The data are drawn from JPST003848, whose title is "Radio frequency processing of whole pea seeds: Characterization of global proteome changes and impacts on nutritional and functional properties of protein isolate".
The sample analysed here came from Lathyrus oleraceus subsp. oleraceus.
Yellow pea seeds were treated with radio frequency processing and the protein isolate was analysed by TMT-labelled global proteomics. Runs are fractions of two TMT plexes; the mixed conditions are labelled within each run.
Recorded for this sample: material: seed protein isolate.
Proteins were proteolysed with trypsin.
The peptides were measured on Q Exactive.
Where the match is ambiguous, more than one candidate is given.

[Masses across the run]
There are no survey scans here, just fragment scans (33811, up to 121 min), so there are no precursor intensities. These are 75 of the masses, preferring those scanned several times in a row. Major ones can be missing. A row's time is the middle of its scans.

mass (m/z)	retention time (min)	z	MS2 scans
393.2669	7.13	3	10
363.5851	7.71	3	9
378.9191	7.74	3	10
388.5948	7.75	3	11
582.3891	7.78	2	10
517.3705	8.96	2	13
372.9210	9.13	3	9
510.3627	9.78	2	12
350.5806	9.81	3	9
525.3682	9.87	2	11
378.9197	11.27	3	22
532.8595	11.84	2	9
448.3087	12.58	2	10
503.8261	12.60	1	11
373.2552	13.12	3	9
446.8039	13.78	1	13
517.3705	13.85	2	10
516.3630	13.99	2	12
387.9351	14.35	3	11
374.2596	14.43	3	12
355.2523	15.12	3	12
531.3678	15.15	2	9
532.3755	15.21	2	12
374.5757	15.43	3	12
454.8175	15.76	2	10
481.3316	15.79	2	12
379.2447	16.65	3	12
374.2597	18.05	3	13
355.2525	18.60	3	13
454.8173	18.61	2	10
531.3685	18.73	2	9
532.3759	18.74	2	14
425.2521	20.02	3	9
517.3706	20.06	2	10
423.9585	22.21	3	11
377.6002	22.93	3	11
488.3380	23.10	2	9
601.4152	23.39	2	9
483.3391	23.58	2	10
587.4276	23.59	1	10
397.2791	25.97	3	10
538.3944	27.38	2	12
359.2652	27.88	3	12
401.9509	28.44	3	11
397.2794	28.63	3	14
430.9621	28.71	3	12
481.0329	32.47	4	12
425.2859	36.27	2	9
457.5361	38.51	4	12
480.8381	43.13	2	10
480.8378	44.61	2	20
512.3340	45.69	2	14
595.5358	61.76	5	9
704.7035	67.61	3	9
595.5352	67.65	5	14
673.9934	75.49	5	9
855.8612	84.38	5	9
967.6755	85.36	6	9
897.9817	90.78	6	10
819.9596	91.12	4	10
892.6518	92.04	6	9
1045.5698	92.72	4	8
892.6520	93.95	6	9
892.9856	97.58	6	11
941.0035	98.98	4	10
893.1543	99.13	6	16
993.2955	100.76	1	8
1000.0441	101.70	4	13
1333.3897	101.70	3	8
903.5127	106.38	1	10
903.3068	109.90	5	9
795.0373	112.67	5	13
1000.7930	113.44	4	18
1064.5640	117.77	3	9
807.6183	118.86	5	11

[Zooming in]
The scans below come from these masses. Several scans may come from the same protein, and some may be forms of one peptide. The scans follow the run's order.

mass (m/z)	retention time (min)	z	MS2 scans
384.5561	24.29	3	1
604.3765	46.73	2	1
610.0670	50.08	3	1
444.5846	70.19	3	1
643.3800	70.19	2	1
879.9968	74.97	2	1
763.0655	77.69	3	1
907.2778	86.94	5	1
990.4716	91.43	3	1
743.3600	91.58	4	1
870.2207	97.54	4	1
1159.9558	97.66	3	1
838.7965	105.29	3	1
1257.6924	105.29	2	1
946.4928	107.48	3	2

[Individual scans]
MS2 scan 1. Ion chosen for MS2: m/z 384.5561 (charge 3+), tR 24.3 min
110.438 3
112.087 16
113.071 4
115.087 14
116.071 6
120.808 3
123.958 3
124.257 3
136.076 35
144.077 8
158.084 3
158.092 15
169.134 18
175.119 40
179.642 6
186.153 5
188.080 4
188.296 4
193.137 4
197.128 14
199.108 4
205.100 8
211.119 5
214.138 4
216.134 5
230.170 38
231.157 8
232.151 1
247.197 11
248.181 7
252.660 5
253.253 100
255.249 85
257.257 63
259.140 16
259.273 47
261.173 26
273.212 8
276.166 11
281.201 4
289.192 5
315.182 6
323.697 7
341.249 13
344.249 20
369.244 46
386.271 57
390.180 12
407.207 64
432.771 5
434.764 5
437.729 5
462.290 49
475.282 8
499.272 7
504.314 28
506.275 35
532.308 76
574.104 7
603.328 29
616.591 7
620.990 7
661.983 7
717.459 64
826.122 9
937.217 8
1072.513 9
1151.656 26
Best hit: (+229.16)-RYPVMTR
Estimated probability: 98%
Source protein: Alpha-galactosidase (KIW84_033899, A0A9D4XZU2)
Peak assignments: 175.119 (y1+), 276.166 (y2+), 407.207 (y3+), 506.275 (y4+), 603.328 (y5+), 386.271 (b1+), 323.697 (b3++), 158.092 (y1-NH3+), 259.140 (y2-NH3+), 390.180 (y3-NH3+), 532.308 (b2-NH3+), 315.182 (b3-NH3++), 1151.656 (precursor+), 112.087 (R-NH3 immonium), 136.076 (Y immonium), 230.170 (intact tag)

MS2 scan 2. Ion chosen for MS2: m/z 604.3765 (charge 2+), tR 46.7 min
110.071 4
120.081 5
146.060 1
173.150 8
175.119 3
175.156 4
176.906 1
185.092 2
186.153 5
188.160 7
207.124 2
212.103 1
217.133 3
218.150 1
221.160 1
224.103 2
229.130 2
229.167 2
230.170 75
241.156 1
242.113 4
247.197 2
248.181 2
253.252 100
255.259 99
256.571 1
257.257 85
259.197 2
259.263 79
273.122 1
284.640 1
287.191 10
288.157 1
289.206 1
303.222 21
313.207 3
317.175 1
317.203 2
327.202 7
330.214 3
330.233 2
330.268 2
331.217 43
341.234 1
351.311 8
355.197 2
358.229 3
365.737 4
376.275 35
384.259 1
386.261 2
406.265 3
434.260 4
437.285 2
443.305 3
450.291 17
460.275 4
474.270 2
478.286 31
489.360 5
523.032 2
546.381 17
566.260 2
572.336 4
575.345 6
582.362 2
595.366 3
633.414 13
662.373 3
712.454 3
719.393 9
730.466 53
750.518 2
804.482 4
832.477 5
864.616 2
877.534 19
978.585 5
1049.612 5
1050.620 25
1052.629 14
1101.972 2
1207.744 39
Best hit: (+229.16)-TFPSGIK(+229.16)
Estimated probability: 99%
Source protein: Alpha-galactosidase (KIW84_033899, A0A9D4XZU2)
Peak assignments: 376.275 (y1+), 489.360 (y2+), 546.381 (y3+), 633.414 (y4+), 730.466 (y5+), 365.737 (y5++), 877.534 (y6+), 331.217 (b1+), 478.286 (b2+), 662.373 (b4+), 719.393 (b5+), 832.477 (b6+), 712.454 (y5-H2O+), 460.275 (b2-H2O+), 303.222 (a1+), 450.291 (a2+), 804.482 (a6+), 595.366 (precursor-H2O++), 1207.744 (precursor+), 224.103 (internal PSG-H2O), 242.113 (internal PSG), 355.197 (internal PSGI), 120.081 (F immonium), 230.170 (intact tag)

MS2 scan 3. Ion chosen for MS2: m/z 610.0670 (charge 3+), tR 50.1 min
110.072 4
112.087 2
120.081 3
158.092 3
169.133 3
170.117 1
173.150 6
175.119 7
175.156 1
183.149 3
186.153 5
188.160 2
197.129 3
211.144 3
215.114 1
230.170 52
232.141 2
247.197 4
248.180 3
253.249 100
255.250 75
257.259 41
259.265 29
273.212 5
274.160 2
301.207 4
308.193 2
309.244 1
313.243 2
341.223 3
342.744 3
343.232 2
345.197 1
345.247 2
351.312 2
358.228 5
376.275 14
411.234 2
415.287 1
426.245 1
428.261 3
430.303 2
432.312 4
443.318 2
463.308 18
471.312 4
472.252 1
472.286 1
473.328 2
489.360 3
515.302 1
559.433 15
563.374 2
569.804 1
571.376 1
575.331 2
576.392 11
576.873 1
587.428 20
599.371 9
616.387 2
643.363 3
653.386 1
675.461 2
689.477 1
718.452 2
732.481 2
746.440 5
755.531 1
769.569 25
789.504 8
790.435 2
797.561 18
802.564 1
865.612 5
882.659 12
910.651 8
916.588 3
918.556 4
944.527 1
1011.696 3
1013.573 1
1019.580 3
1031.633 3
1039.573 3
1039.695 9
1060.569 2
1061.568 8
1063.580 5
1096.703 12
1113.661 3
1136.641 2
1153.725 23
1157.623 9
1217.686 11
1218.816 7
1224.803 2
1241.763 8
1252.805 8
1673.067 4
Best hit: (+229.16)-K(+229.16)PIIEGGVISK(+229.16)
Estimated probability: 99%
Source protein: Eukaryotic translation initiation factor 3 subunit A (KIW84_031807, A0A9D4XU20)
Peak assignments: 376.275 (y1+), 463.308 (y2+), 576.392 (y3+), 675.461 (y4+), 732.481 (y5+), 789.504 (y6+), 1031.633 (y8+), 1241.763 (y10+), 587.428 (b1+), 342.744 (b2++), 797.561 (b3+), 910.651 (b4+), 1039.695 (b5+), 1096.703 (b6+), 1153.725 (b7+), 1252.805 (b8+), 358.228 (y5-NH3++), 718.452 (b10-NH3++), 559.433 (a1+), 769.569 (a3+), 882.659 (a4+), 1011.696 (a5+), 1224.803 (a8+), 230.170 (intact tag)

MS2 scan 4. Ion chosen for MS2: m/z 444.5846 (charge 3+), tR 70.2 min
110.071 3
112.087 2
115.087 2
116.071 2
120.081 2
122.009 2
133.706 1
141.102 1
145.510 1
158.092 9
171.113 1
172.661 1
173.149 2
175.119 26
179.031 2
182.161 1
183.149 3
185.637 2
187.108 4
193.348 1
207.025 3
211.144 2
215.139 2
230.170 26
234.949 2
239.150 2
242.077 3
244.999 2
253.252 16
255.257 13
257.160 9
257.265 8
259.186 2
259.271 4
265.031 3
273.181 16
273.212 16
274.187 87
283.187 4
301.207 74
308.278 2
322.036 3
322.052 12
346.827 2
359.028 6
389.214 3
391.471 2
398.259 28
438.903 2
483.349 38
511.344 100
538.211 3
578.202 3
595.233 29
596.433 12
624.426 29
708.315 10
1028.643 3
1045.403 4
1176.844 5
Best hit: [+229.1629]-APLLLGC[+45.9877]DVR
Estimated probability: 75%
Not ruled out: [+229.1629]-APLLIGC[+45.9877]DVR, 15%
The sequence fits with Ile and with Leu.
Source protein: Alpha-galactosidase (KIW84_033899, A0A9D4XZU2)
Peak assignments, taking the likeliest candidate: 175.119 (y1+), 274.187 (y2+), 389.214 (y3+), 538.211 (y4+), 595.233 (y5+), 708.315 (y6+), 301.207 (b1+), 398.259 (b2+), 511.344 (b3+), 624.426 (b4+), 158.092 (y1-NH3+), 257.160 (y2-NH3+), 578.202 (y5-NH3+), 273.212 (a1+), 483.349 (a3+), 596.433 (a4+), 171.113 (internal LG), 179.031 (internal GC[+45.9877]-CO), 183.149 (internal PL-CO), 207.025 (internal GC[+45.9877]), 211.144 (internal PL), 265.031 (internal C[+45.9877]D), 322.052 (internal GC[+45.9877]D), 112.087 (R-NH3 immonium), 230.170 (intact tag)

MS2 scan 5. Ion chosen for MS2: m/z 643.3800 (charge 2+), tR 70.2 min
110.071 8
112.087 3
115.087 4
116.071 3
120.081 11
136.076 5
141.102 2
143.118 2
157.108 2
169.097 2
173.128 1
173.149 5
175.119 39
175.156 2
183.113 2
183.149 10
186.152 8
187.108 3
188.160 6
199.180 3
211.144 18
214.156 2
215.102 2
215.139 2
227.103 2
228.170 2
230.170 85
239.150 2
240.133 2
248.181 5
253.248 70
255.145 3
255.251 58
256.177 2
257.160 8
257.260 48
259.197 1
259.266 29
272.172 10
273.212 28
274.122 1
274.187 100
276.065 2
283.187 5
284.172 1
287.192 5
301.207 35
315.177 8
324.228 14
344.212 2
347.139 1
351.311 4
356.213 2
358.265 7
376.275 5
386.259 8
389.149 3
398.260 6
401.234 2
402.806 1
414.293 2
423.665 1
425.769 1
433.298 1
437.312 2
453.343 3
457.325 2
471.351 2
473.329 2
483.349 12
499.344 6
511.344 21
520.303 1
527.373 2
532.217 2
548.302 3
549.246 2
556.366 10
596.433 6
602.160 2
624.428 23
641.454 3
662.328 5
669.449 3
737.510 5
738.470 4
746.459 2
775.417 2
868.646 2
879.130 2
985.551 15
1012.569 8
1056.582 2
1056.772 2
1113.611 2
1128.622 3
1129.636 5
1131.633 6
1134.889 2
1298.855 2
Best hit: [+229.1629]-APLLLGCDVR
Estimated probability: 85%
Source protein: Alpha-galactosidase (KIW84_033899, A0A9D4XZU2)
Peak assignments: 175.119 (y1+), 274.187 (y2+), 549.246 (y5+), 662.328 (y6+), 775.417 (y7+), 985.551 (y9+), 301.207 (b1+), 398.260 (b2+), 511.344 (b3+), 624.428 (b4+), 737.510 (b5+), 1012.569 (b8+), 157.108 (y1-H2O+), 256.177 (y2-H2O+), 257.160 (y2-NH3+), 532.217 (y5-NH3+), 273.212 (a1+), 483.349 (a3+), 596.433 (a4+), 274.122 (internal LGC), 276.065 (internal GCD), 324.228 (internal PLL), 389.149 (internal LGCD), 437.312 (internal PLLL), 112.087 (R-NH3 immonium), 230.170 (intact tag)

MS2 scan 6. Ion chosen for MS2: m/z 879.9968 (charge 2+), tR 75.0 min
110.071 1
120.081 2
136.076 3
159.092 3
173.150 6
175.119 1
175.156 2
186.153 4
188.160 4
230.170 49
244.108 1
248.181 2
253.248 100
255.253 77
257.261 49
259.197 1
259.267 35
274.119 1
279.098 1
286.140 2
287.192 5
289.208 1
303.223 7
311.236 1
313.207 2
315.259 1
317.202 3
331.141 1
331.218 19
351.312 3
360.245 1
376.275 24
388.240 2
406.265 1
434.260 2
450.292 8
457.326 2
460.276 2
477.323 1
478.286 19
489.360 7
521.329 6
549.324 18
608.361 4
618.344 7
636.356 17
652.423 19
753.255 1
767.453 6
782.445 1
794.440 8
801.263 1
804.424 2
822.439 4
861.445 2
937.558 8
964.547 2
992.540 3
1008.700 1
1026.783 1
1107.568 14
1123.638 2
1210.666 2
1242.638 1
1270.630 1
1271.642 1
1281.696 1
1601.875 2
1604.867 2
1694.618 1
Best hit: (+229.16)-TFASWGIDYLK(+229.16)
Estimated probability: 99%
Source protein: Alpha-galactosidase (KIW84_033899, A0A9D4XZU2)
Peak assignments: 376.275 (y1+), 489.360 (y2+), 652.423 (y3+), 767.453 (y4+), 937.558 (y6+), 1123.638 (y7+), 1210.666 (y8+), 1281.696 (y9+), 331.218 (b1+), 478.286 (b2+), 549.324 (b3+), 636.356 (b4+), 822.439 (b5+), 992.540 (b7+), 1107.568 (b8+), 1270.630 (b9+), 460.276 (b2-H2O+), 618.344 (b4-H2O+), 804.424 (b5-H2O+), 861.445 (b6-H2O+), 303.223 (a1+), 450.292 (a2+), 521.329 (a3+), 608.361 (a4+), 794.440 (a5+), 964.547 (a7+), 1242.638 (a9+), 286.140 (internal GID), 331.141 (internal SWG), 120.081 (F immonium), 136.076 (Y immonium), 159.092 (W immonium), 230.170 (intact tag), 1271.642 (b9+ iso1)

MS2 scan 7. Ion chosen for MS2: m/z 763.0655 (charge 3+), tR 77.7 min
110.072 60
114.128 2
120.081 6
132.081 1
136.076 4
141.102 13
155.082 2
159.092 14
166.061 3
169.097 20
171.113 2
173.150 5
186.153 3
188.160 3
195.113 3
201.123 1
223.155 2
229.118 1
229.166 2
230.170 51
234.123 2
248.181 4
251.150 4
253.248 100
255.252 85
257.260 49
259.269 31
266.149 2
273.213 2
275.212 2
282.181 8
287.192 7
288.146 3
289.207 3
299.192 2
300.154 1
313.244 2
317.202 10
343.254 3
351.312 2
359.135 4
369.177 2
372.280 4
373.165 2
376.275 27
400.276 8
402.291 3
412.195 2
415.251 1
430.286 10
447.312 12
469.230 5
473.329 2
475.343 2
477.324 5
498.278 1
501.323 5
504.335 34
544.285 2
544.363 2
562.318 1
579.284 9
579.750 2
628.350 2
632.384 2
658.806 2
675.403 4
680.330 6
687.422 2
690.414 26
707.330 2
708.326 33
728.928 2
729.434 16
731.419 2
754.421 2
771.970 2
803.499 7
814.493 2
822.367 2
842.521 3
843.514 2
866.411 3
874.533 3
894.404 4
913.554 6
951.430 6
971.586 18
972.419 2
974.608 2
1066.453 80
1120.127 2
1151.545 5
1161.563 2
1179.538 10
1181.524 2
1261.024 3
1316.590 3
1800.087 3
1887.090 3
Best hit: [+229.1629]-SLC[+45.9877]EWGDLHPALWGAK[+229.1629]
Estimated probability: 90%
Source protein: Alpha-galactosidase (KIW84_033899, A0A9D4XZU2)
Peak assignments: 376.275 (y1+), 447.312 (y2+), 504.335 (y3+), 690.414 (y4+), 803.499 (y5+), 874.533 (y6+), 971.586 (y7+), 317.202 (b1+), 430.286 (b2+), 579.284 (b3+), 708.326 (b4+), 894.404 (b5+), 951.430 (b6+), 1066.453 (b7+), 1179.538 (b8+), 1316.590 (b9+), 658.806 (b9++), 707.330 (b10++), 289.207 (a1+), 402.291 (a2+), 680.330 (a4+), 866.411 (a5+), 1151.545 (a8+), 282.181 (internal PAL), 359.135 (internal WGD), 110.072 (H immonium), 159.092 (W immonium), 230.170 (intact tag)

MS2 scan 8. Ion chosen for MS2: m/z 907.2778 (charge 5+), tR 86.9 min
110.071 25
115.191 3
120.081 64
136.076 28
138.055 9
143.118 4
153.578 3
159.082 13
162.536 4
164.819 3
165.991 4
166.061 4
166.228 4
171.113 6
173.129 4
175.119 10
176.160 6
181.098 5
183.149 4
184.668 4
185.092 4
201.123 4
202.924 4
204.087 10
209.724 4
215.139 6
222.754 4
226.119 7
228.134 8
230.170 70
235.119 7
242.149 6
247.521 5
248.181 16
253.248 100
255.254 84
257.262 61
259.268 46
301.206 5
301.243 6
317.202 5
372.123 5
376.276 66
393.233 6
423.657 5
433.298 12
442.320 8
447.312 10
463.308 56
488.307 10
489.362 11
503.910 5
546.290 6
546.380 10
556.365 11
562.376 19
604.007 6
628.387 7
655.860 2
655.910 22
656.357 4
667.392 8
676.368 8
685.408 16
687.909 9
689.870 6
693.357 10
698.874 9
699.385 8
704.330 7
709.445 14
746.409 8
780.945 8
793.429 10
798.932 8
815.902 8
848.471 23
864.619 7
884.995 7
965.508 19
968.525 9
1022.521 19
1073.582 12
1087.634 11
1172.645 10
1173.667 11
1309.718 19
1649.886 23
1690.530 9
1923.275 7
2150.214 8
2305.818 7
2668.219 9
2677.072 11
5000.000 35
Best hit: (+229.16)-VLNEYPQVHSISAFNNIYNNTGIFGIQVTTGSDFVSK(+229.16)
Estimated probability: 90%
Source protein: Complex III subunit II (KIW84_070535, A0A9D4VI25)
Peak assignments: 376.276 (y1+), 463.308 (y2+), 562.376 (y3+), 709.445 (y4+), 968.525 (y7+), 442.320 (b2+), 556.365 (b3+), 685.408 (b4+), 848.471 (b5+), 1073.582 (b7+), 1172.645 (b8+), 1309.718 (b9+), 698.874 (b10++), 798.932 (b12++), 667.392 (b4-H2O+), 689.870 (b10-H2O++), 746.409 (b11-H2O++), 1649.886 (b13-H2O+), 301.243 (a1+), 110.071 (H immonium), 120.081 (F immonium), 136.076 (Y immonium), 230.170 (intact tag)

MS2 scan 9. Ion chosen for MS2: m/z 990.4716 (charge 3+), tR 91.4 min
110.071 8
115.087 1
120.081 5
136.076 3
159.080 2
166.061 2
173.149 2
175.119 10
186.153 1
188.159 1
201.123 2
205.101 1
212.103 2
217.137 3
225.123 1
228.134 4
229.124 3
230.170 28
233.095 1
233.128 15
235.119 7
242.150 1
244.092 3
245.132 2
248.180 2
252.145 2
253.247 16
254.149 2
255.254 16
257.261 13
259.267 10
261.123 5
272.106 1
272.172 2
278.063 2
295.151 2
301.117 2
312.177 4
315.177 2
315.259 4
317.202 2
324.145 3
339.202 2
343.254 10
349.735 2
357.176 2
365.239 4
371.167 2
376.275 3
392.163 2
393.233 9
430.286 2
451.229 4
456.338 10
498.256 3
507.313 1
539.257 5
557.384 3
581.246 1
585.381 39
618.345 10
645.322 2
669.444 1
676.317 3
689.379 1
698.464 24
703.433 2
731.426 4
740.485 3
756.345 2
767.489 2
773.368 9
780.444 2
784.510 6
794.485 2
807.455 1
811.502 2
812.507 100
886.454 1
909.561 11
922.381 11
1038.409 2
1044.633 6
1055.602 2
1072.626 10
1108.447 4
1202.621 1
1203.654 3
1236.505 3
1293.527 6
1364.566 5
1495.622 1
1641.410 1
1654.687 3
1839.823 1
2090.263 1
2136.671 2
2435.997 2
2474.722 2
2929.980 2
Best hit: [+229.1629]-IIEINPYMLGTMAGGAADC[+45.9877]QFWHR
Estimated probability: 90%
Source protein: Proteasome subunit beta (KIW84_054048, A0A9D5AE16)
Peak assignments: 175.119 (y1+), 312.177 (y2+), 498.256 (y3+), 645.322 (y4+), 922.381 (y6+), 1108.447 (y8+), 1236.505 (y10+), 1293.527 (y11+), 1364.566 (y12+), 343.254 (b1+), 456.338 (b2+), 585.381 (b3+), 698.464 (b4+), 812.507 (b5+), 909.561 (b6+), 1072.626 (b7+), 1203.654 (b8+), 295.151 (y2-NH3+), 1055.602 (b7-NH3+), 315.259 (a1+), 557.384 (a3+), 784.510 (a5+), 1044.633 (a7+), 205.101 (internal TM-CO), 212.103 (internal NP), 217.137 (internal ML-CO), 228.134 (internal IN), 233.095 (internal TM), 233.128 (internal PY-CO), 245.132 (internal ML), 261.123 (internal PY), 278.063 (internal C[+45.9877]Q), 324.145 (internal WH), 357.176 (internal EIN), 392.163 (internal PYM), 110.071 (H immonium), 120.081 (F immonium), 136.076 (Y immonium), 230.170 (intact tag)

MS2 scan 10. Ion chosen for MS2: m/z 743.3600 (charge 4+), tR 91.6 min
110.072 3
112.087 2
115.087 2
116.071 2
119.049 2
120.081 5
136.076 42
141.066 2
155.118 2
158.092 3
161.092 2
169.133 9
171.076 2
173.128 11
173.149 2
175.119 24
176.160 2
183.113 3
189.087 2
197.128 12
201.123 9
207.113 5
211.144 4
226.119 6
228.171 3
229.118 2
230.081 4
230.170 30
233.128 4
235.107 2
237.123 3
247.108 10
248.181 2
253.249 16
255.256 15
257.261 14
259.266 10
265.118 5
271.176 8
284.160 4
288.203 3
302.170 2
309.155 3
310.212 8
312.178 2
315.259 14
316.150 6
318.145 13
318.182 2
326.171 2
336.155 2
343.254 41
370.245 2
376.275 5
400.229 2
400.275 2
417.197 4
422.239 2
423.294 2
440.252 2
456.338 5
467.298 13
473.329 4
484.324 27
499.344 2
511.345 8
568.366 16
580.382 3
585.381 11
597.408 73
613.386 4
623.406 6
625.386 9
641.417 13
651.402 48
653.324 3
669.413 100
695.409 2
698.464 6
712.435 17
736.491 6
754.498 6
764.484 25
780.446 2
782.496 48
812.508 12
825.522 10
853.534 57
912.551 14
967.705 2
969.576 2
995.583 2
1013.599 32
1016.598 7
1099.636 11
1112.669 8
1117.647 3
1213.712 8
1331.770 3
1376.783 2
Best hit: [+229.1629]-IIEINPYMLGTMAGGAADC[+45.9877]QFWHR via the M+1 peak
Estimated probability: 30%
Source protein: Proteasome subunit beta (KIW84_054048, A0A9D5AE16), if the peptide is right
Peak assignments: 175.119 (y1+), 312.178 (y2+), 343.254 (b1+), 456.338 (b2+), 585.381 (b3+), 698.464 (b4+), 812.508 (b5+), 158.092 (y1-NH3+), 315.259 (a1+), 110.072 (H immonium), 112.087 (R-NH3 immonium), 120.081 (F immonium), 136.076 (Y immonium), 230.170 (intact tag)

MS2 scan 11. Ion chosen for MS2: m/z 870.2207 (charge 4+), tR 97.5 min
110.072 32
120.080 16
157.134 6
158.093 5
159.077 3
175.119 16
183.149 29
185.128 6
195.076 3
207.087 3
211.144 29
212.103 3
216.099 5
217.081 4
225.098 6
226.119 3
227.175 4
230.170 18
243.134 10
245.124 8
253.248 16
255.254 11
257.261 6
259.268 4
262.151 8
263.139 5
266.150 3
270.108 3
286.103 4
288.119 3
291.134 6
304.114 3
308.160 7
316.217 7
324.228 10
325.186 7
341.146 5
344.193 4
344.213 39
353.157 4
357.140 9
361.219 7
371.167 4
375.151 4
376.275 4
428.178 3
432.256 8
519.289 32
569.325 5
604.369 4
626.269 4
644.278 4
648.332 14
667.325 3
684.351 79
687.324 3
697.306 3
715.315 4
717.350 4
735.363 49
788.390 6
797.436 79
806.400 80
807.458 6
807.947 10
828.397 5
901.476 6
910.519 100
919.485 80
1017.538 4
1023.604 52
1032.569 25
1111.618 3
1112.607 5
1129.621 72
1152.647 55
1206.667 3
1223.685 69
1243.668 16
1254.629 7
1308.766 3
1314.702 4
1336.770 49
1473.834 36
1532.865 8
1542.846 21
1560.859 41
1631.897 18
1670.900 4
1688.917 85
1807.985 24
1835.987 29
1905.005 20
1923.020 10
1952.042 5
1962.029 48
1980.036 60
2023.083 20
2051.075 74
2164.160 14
Best hit: (+229.16)-NPQDLLLEAIHSAGFSGALANPLLASESAVSR
Estimated probability: 99%
Source protein: Complex III subunit II (KIW84_070535, A0A9D4VI25)
Peak assignments: 175.119 (y1+), 262.151 (y2+), 361.219 (y3+), 432.256 (y4+), 519.289 (y5+), 648.332 (y6+), 735.363 (y7+), 806.400 (y8+), 919.485 (y9+), 1032.569 (y10+), 1129.621 (y11+), 1243.668 (y12+), 1314.702 (y13+), 344.213 (b1+), 569.325 (b3+), 684.351 (b4+), 797.436 (b5+), 910.519 (b6+), 1023.604 (b7+), 1152.647 (b8+), 1223.685 (b9+), 1336.770 (b10+), 1473.834 (b11+), 1560.859 (b12+), 1631.897 (b13+), 1688.917 (b14+), 1835.987 (b15+), 1923.020 (b16+), 1980.036 (b17+), 2051.075 (b18+), 2164.160 (b19+), 158.093 (y1-NH3+), 245.124 (y2-NH3+), 344.193 (y3-NH3+), 717.350 (y7-H2O+), 788.390 (y8-H2O+), 901.476 (y9-H2O+), 1111.618 (y11-H2O+), 667.325 (b4-NH3+), 1206.667 (b9-NH3+), 1542.846 (b12-H2O+), 1670.900 (b14-H2O+), 1905.005 (b16-H2O+), 1962.029 (b17-H2O+), 1017.538 (b18-NH3++), 316.217 (a1+), 1308.766 (a10+), 1532.865 (a12+), 1807.985 (a15+), 1952.042 (a17+), 2023.083 (a18+), 157.134 (internal AI-CO), 159.077 (internal SA), 183.149 (internal PL-CO), 185.128 (internal AI), 207.087 (internal HS-H2O), 211.144 (internal PL), 212.103 (internal NP), 216.099 (internal SAG), 217.081 (internal SE), 225.098 (internal HS), 226.119 (internal PQ), 227.175 (internal LL), 243.134 (internal LE), 270.108 (internal ASE-H2O), 286.103 (internal SES-H2O), 288.119 (internal ASE), 304.114 (internal SES), 324.228 (internal PLL), 325.186 (internal NPL), 341.146 (internal PQD), 353.157 (internal HSAG), 375.151 (internal ASES), 110.072 (H immonium), 120.080 (F immonium), 230.170 (intact tag)

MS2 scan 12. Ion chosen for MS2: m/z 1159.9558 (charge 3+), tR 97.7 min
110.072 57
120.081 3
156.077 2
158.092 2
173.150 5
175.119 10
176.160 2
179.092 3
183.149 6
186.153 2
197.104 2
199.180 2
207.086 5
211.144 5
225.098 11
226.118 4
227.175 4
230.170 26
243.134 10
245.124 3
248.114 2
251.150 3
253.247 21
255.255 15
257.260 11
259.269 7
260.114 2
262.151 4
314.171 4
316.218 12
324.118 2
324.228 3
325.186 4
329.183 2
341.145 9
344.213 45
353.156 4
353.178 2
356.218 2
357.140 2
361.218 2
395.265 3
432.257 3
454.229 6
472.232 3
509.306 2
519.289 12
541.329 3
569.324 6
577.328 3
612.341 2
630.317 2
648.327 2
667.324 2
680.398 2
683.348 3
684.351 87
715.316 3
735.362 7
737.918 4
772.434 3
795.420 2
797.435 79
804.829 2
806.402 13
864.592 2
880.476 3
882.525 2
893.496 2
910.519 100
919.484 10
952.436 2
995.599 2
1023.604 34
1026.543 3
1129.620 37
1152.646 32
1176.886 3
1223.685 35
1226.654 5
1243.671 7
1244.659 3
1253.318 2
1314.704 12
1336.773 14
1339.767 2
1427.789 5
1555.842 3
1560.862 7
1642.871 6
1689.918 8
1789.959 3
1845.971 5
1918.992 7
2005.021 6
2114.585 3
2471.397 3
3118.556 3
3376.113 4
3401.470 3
Same neutral mass as scan 11, in a different charge state and at about the same time. The peaks in common include that scan's y5+, y6+, y7+, y8+, y9+, y11+, y12+ and y13+.
Best hit: (+229.16)-NPQDLLLEAIHSAGFSGALANPLLASESAVSR
Estimated probability: 99%
Source protein: Complex III subunit II (KIW84_070535, A0A9D4VI25)
Peak assignments: 175.119 (y1+), 262.151 (y2+), 361.218 (y3+), 432.257 (y4+), 519.289 (y5+), 648.327 (y6+), 735.362 (y7+), 806.402 (y8+), 919.484 (y9+), 1129.620 (y11+), 1243.671 (y12+), 1314.704 (y13+), 1427.789 (y14+), 1555.842 (y16+), 1642.871 (y17+), 1789.959 (y18+), 2005.021 (y21+), 344.213 (b1+), 569.324 (b3+), 684.351 (b4+), 797.435 (b5+), 910.519 (b6+), 1023.604 (b7+), 1152.646 (b8+), 1223.685 (b9+), 1336.773 (b10+), 1560.862 (b12+), 158.092 (y1-NH3+), 245.124 (y2-NH3+), 630.317 (y6-H2O+), 667.324 (b4-NH3+), 893.496 (b6-NH3+), 316.218 (a1+), 541.329 (a3+), 882.525 (a6+), 183.149 (internal PL-CO), 197.104 (internal HS-CO), 199.180 (internal LL-CO), 207.086 (internal HS-H2O), 211.144 (internal PL), 225.098 (internal HS), 226.118 (internal PQ), 227.175 (internal LL), 243.134 (internal LE), 251.150 (internal IH), 314.171 (internal LEA), 324.228 (internal PLL), 325.186 (internal NPL), 329.183 (internal SGAL), 341.145 (internal PQD), 353.156 (internal HSAG), 356.218 (internal LLE), 395.265 (internal PLLA), 454.229 (internal PQDL), 680.398 (internal PQDLLL), 110.072 (H immonium), 120.081 (F immonium), 230.170 (intact tag)

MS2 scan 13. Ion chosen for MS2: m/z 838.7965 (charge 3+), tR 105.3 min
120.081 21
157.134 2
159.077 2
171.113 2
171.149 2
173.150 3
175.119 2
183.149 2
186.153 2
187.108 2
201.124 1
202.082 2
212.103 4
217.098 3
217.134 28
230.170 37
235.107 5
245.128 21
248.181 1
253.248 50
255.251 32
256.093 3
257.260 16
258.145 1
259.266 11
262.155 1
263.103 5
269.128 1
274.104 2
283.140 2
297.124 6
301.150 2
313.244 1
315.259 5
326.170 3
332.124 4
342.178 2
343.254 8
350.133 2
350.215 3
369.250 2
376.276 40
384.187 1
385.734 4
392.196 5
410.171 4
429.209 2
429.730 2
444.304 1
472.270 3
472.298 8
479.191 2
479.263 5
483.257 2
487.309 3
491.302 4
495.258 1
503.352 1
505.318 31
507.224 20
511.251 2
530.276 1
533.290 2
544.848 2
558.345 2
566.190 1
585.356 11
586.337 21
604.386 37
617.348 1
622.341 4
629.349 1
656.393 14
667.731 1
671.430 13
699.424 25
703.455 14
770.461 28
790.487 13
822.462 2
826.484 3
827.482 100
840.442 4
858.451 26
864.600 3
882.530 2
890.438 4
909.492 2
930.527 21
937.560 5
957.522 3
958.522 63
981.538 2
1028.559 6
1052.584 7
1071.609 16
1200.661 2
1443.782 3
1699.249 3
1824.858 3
Best hit: (+229.16)-IENLAGMIPFFDFSVVEK(+229.16)
Estimated probability: 99%
Source protein: Eukaryotic translation initiation factor 3 subunit A (KIW84_031807, A0A9D4XU20)
Peak assignments: 376.276 (y1+), 505.318 (y2+), 604.386 (y3+), 703.455 (y4+), 790.487 (y5+), 937.560 (y6+), 1052.584 (y7+), 1443.782 (y10+), 343.254 (b1+), 472.298 (b2+), 586.337 (b3+), 699.424 (b4+), 770.461 (b5+), 827.482 (b6+), 958.522 (b7+), 1071.609 (b8+), 487.309 (y2-H2O+), 315.259 (a1+), 444.304 (a2+), 558.345 (a3+), 671.430 (a4+), 930.527 (a7+), 187.108 (internal SV), 217.098 (internal FS-H2O), 217.134 (internal PF-CO), 235.107 (internal FS), 245.128 (internal PF), 263.103 (internal FD), 332.124 (internal DFS-H2O), 350.133 (internal DFS), 392.196 (internal PFF), 410.171 (internal FFD), 507.224 (internal PFFD), 120.081 (F immonium), 230.170 (intact tag)

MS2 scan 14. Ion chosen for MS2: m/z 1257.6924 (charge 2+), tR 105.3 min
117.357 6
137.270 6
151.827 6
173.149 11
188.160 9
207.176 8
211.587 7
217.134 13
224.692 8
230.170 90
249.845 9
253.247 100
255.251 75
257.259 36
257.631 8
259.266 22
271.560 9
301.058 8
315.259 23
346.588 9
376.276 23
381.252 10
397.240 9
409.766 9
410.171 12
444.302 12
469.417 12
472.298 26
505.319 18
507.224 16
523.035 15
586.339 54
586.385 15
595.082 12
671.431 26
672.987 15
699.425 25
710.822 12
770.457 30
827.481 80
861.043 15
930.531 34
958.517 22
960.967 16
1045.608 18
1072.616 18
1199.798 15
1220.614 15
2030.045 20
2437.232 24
Same neutral mass as scan 13, in a different charge state and at about the same time. The peaks in common include that scan's b2+, b3+, b4+, b5+, b6+, b7+, y1+ and y2+.
Best hit: (+229.16)-IENLAGMIPFFDFSVVEK(+229.16)
Estimated probability: 90%
Source protein: Eukaryotic translation initiation factor 3 subunit A (KIW84_031807, A0A9D4XU20)
Peak assignments: 376.276 (y1+), 505.319 (y2+), 472.298 (b2+), 586.339 (b3+), 699.425 (b4+), 770.457 (b5+), 827.481 (b6+), 958.517 (b7+), 586.385 (y3-H2O+), 315.259 (a1+), 444.302 (a2+), 671.431 (a4+), 930.531 (a7+), 410.171 (internal FFD), 507.224 (internal PFFD), 230.170 (intact tag)

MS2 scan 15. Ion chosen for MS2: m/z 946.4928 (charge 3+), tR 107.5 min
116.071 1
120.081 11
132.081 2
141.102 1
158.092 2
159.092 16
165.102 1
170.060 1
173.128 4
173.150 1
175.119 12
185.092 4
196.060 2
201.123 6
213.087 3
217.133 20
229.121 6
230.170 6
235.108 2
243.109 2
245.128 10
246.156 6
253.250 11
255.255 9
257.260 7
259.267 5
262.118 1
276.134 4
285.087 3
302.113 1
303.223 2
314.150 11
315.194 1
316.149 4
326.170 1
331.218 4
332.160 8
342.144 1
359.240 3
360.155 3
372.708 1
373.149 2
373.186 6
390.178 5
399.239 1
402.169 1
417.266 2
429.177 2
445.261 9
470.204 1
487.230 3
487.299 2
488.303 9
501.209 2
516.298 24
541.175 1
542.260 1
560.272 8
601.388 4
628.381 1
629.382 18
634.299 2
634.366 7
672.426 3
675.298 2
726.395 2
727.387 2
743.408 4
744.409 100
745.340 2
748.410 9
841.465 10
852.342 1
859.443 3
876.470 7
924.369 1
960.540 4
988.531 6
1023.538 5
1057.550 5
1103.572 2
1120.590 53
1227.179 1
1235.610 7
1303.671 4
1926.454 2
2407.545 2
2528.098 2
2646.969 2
Best hit: no reliable match

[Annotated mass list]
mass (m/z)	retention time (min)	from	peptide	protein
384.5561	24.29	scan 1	(+229.16)-RYPVMTR	Alpha-galactosidase (A0A9D4XZU2)
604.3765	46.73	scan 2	(+229.16)-TFPSGIK(+229.16)	Alpha-galactosidase (A0A9D4XZU2)
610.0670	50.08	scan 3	(+229.16)-K(+229.16)PIIEGGVISK(+229.16)	Eukaryotic translation initiation factor 3 subunit A (A0A9D4XU20)
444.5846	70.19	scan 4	[+229.1629]-APLLLGC[+45.9877]DVR (I or L uncertain)	Alpha-galactosidase (A0A9D4XZU2)
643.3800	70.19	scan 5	[+229.1629]-APLLLGCDVR	Alpha-galactosidase (A0A9D4XZU2)
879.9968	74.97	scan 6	(+229.16)-TFASWGIDYLK(+229.16)	Alpha-galactosidase (A0A9D4XZU2)
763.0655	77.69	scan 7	[+229.1629]-SLC[+45.9877]EWGDLHPALWGAK[+229.1629]	Alpha-galactosidase (A0A9D4XZU2)
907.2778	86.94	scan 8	(+229.16)-VLNEYPQVHSISAFNNIYNNTGIFGIQVTTGSDFVSK(+229.16)	Complex III subunit II (A0A9D4VI25)
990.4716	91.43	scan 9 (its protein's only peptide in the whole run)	[+229.1629]-IIEINPYMLGTMAGGAADC[+45.9877]QFWHR	Proteasome subunit beta (A0A9D5AE16) (rests on one peptide)
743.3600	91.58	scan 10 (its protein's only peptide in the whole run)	[+229.1629]-IIEINPYMLGTMAGGAADC[+45.9877]QFWHR via the M+1 peak (only a guess)	Proteasome subunit beta (A0A9D5AE16), if the peptide is right (rests on one peptide)
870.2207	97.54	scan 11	(+229.16)-NPQDLLLEAIHSAGFSGALANPLLASESAVSR	Complex III subunit II (A0A9D4VI25)
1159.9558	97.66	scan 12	(+229.16)-NPQDLLLEAIHSAGFSGALANPLLASESAVSR	Complex III subunit II (A0A9D4VI25)
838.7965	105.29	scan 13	(+229.16)-IENLAGMIPFFDFSVVEK(+229.16)	Eukaryotic translation initiation factor 3 subunit A (A0A9D4XU20)
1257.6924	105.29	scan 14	(+229.16)-IENLAGMIPFFDFSVVEK(+229.16)	Eukaryotic translation initiation factor 3 subunit A (A0A9D4XU20)
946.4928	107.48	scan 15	unknown	-

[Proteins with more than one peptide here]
- Scans 1, 2, 4, 5, 6 and 7: 5 peptides of Alpha-galactosidase (KIW84_033899, A0A9D4XZU2). These scans cover residues 111-117, 158-168, 182-188, 200-215 and 282-291 of its 405 residues.
- Scans 3, 13 and 14: 2 peptides of Eukaryotic translation initiation factor 3 subunit A (KIW84_031807, A0A9D4XU20). These scans cover residues 467-484 and 649-659 of its 956 residues.
- Scans 8, 11 and 12: 2 peptides of Complex III subunit II (KIW84_070535, A0A9D4VI25). These scans cover residues 209-240 and 360-396 of its 508 residues.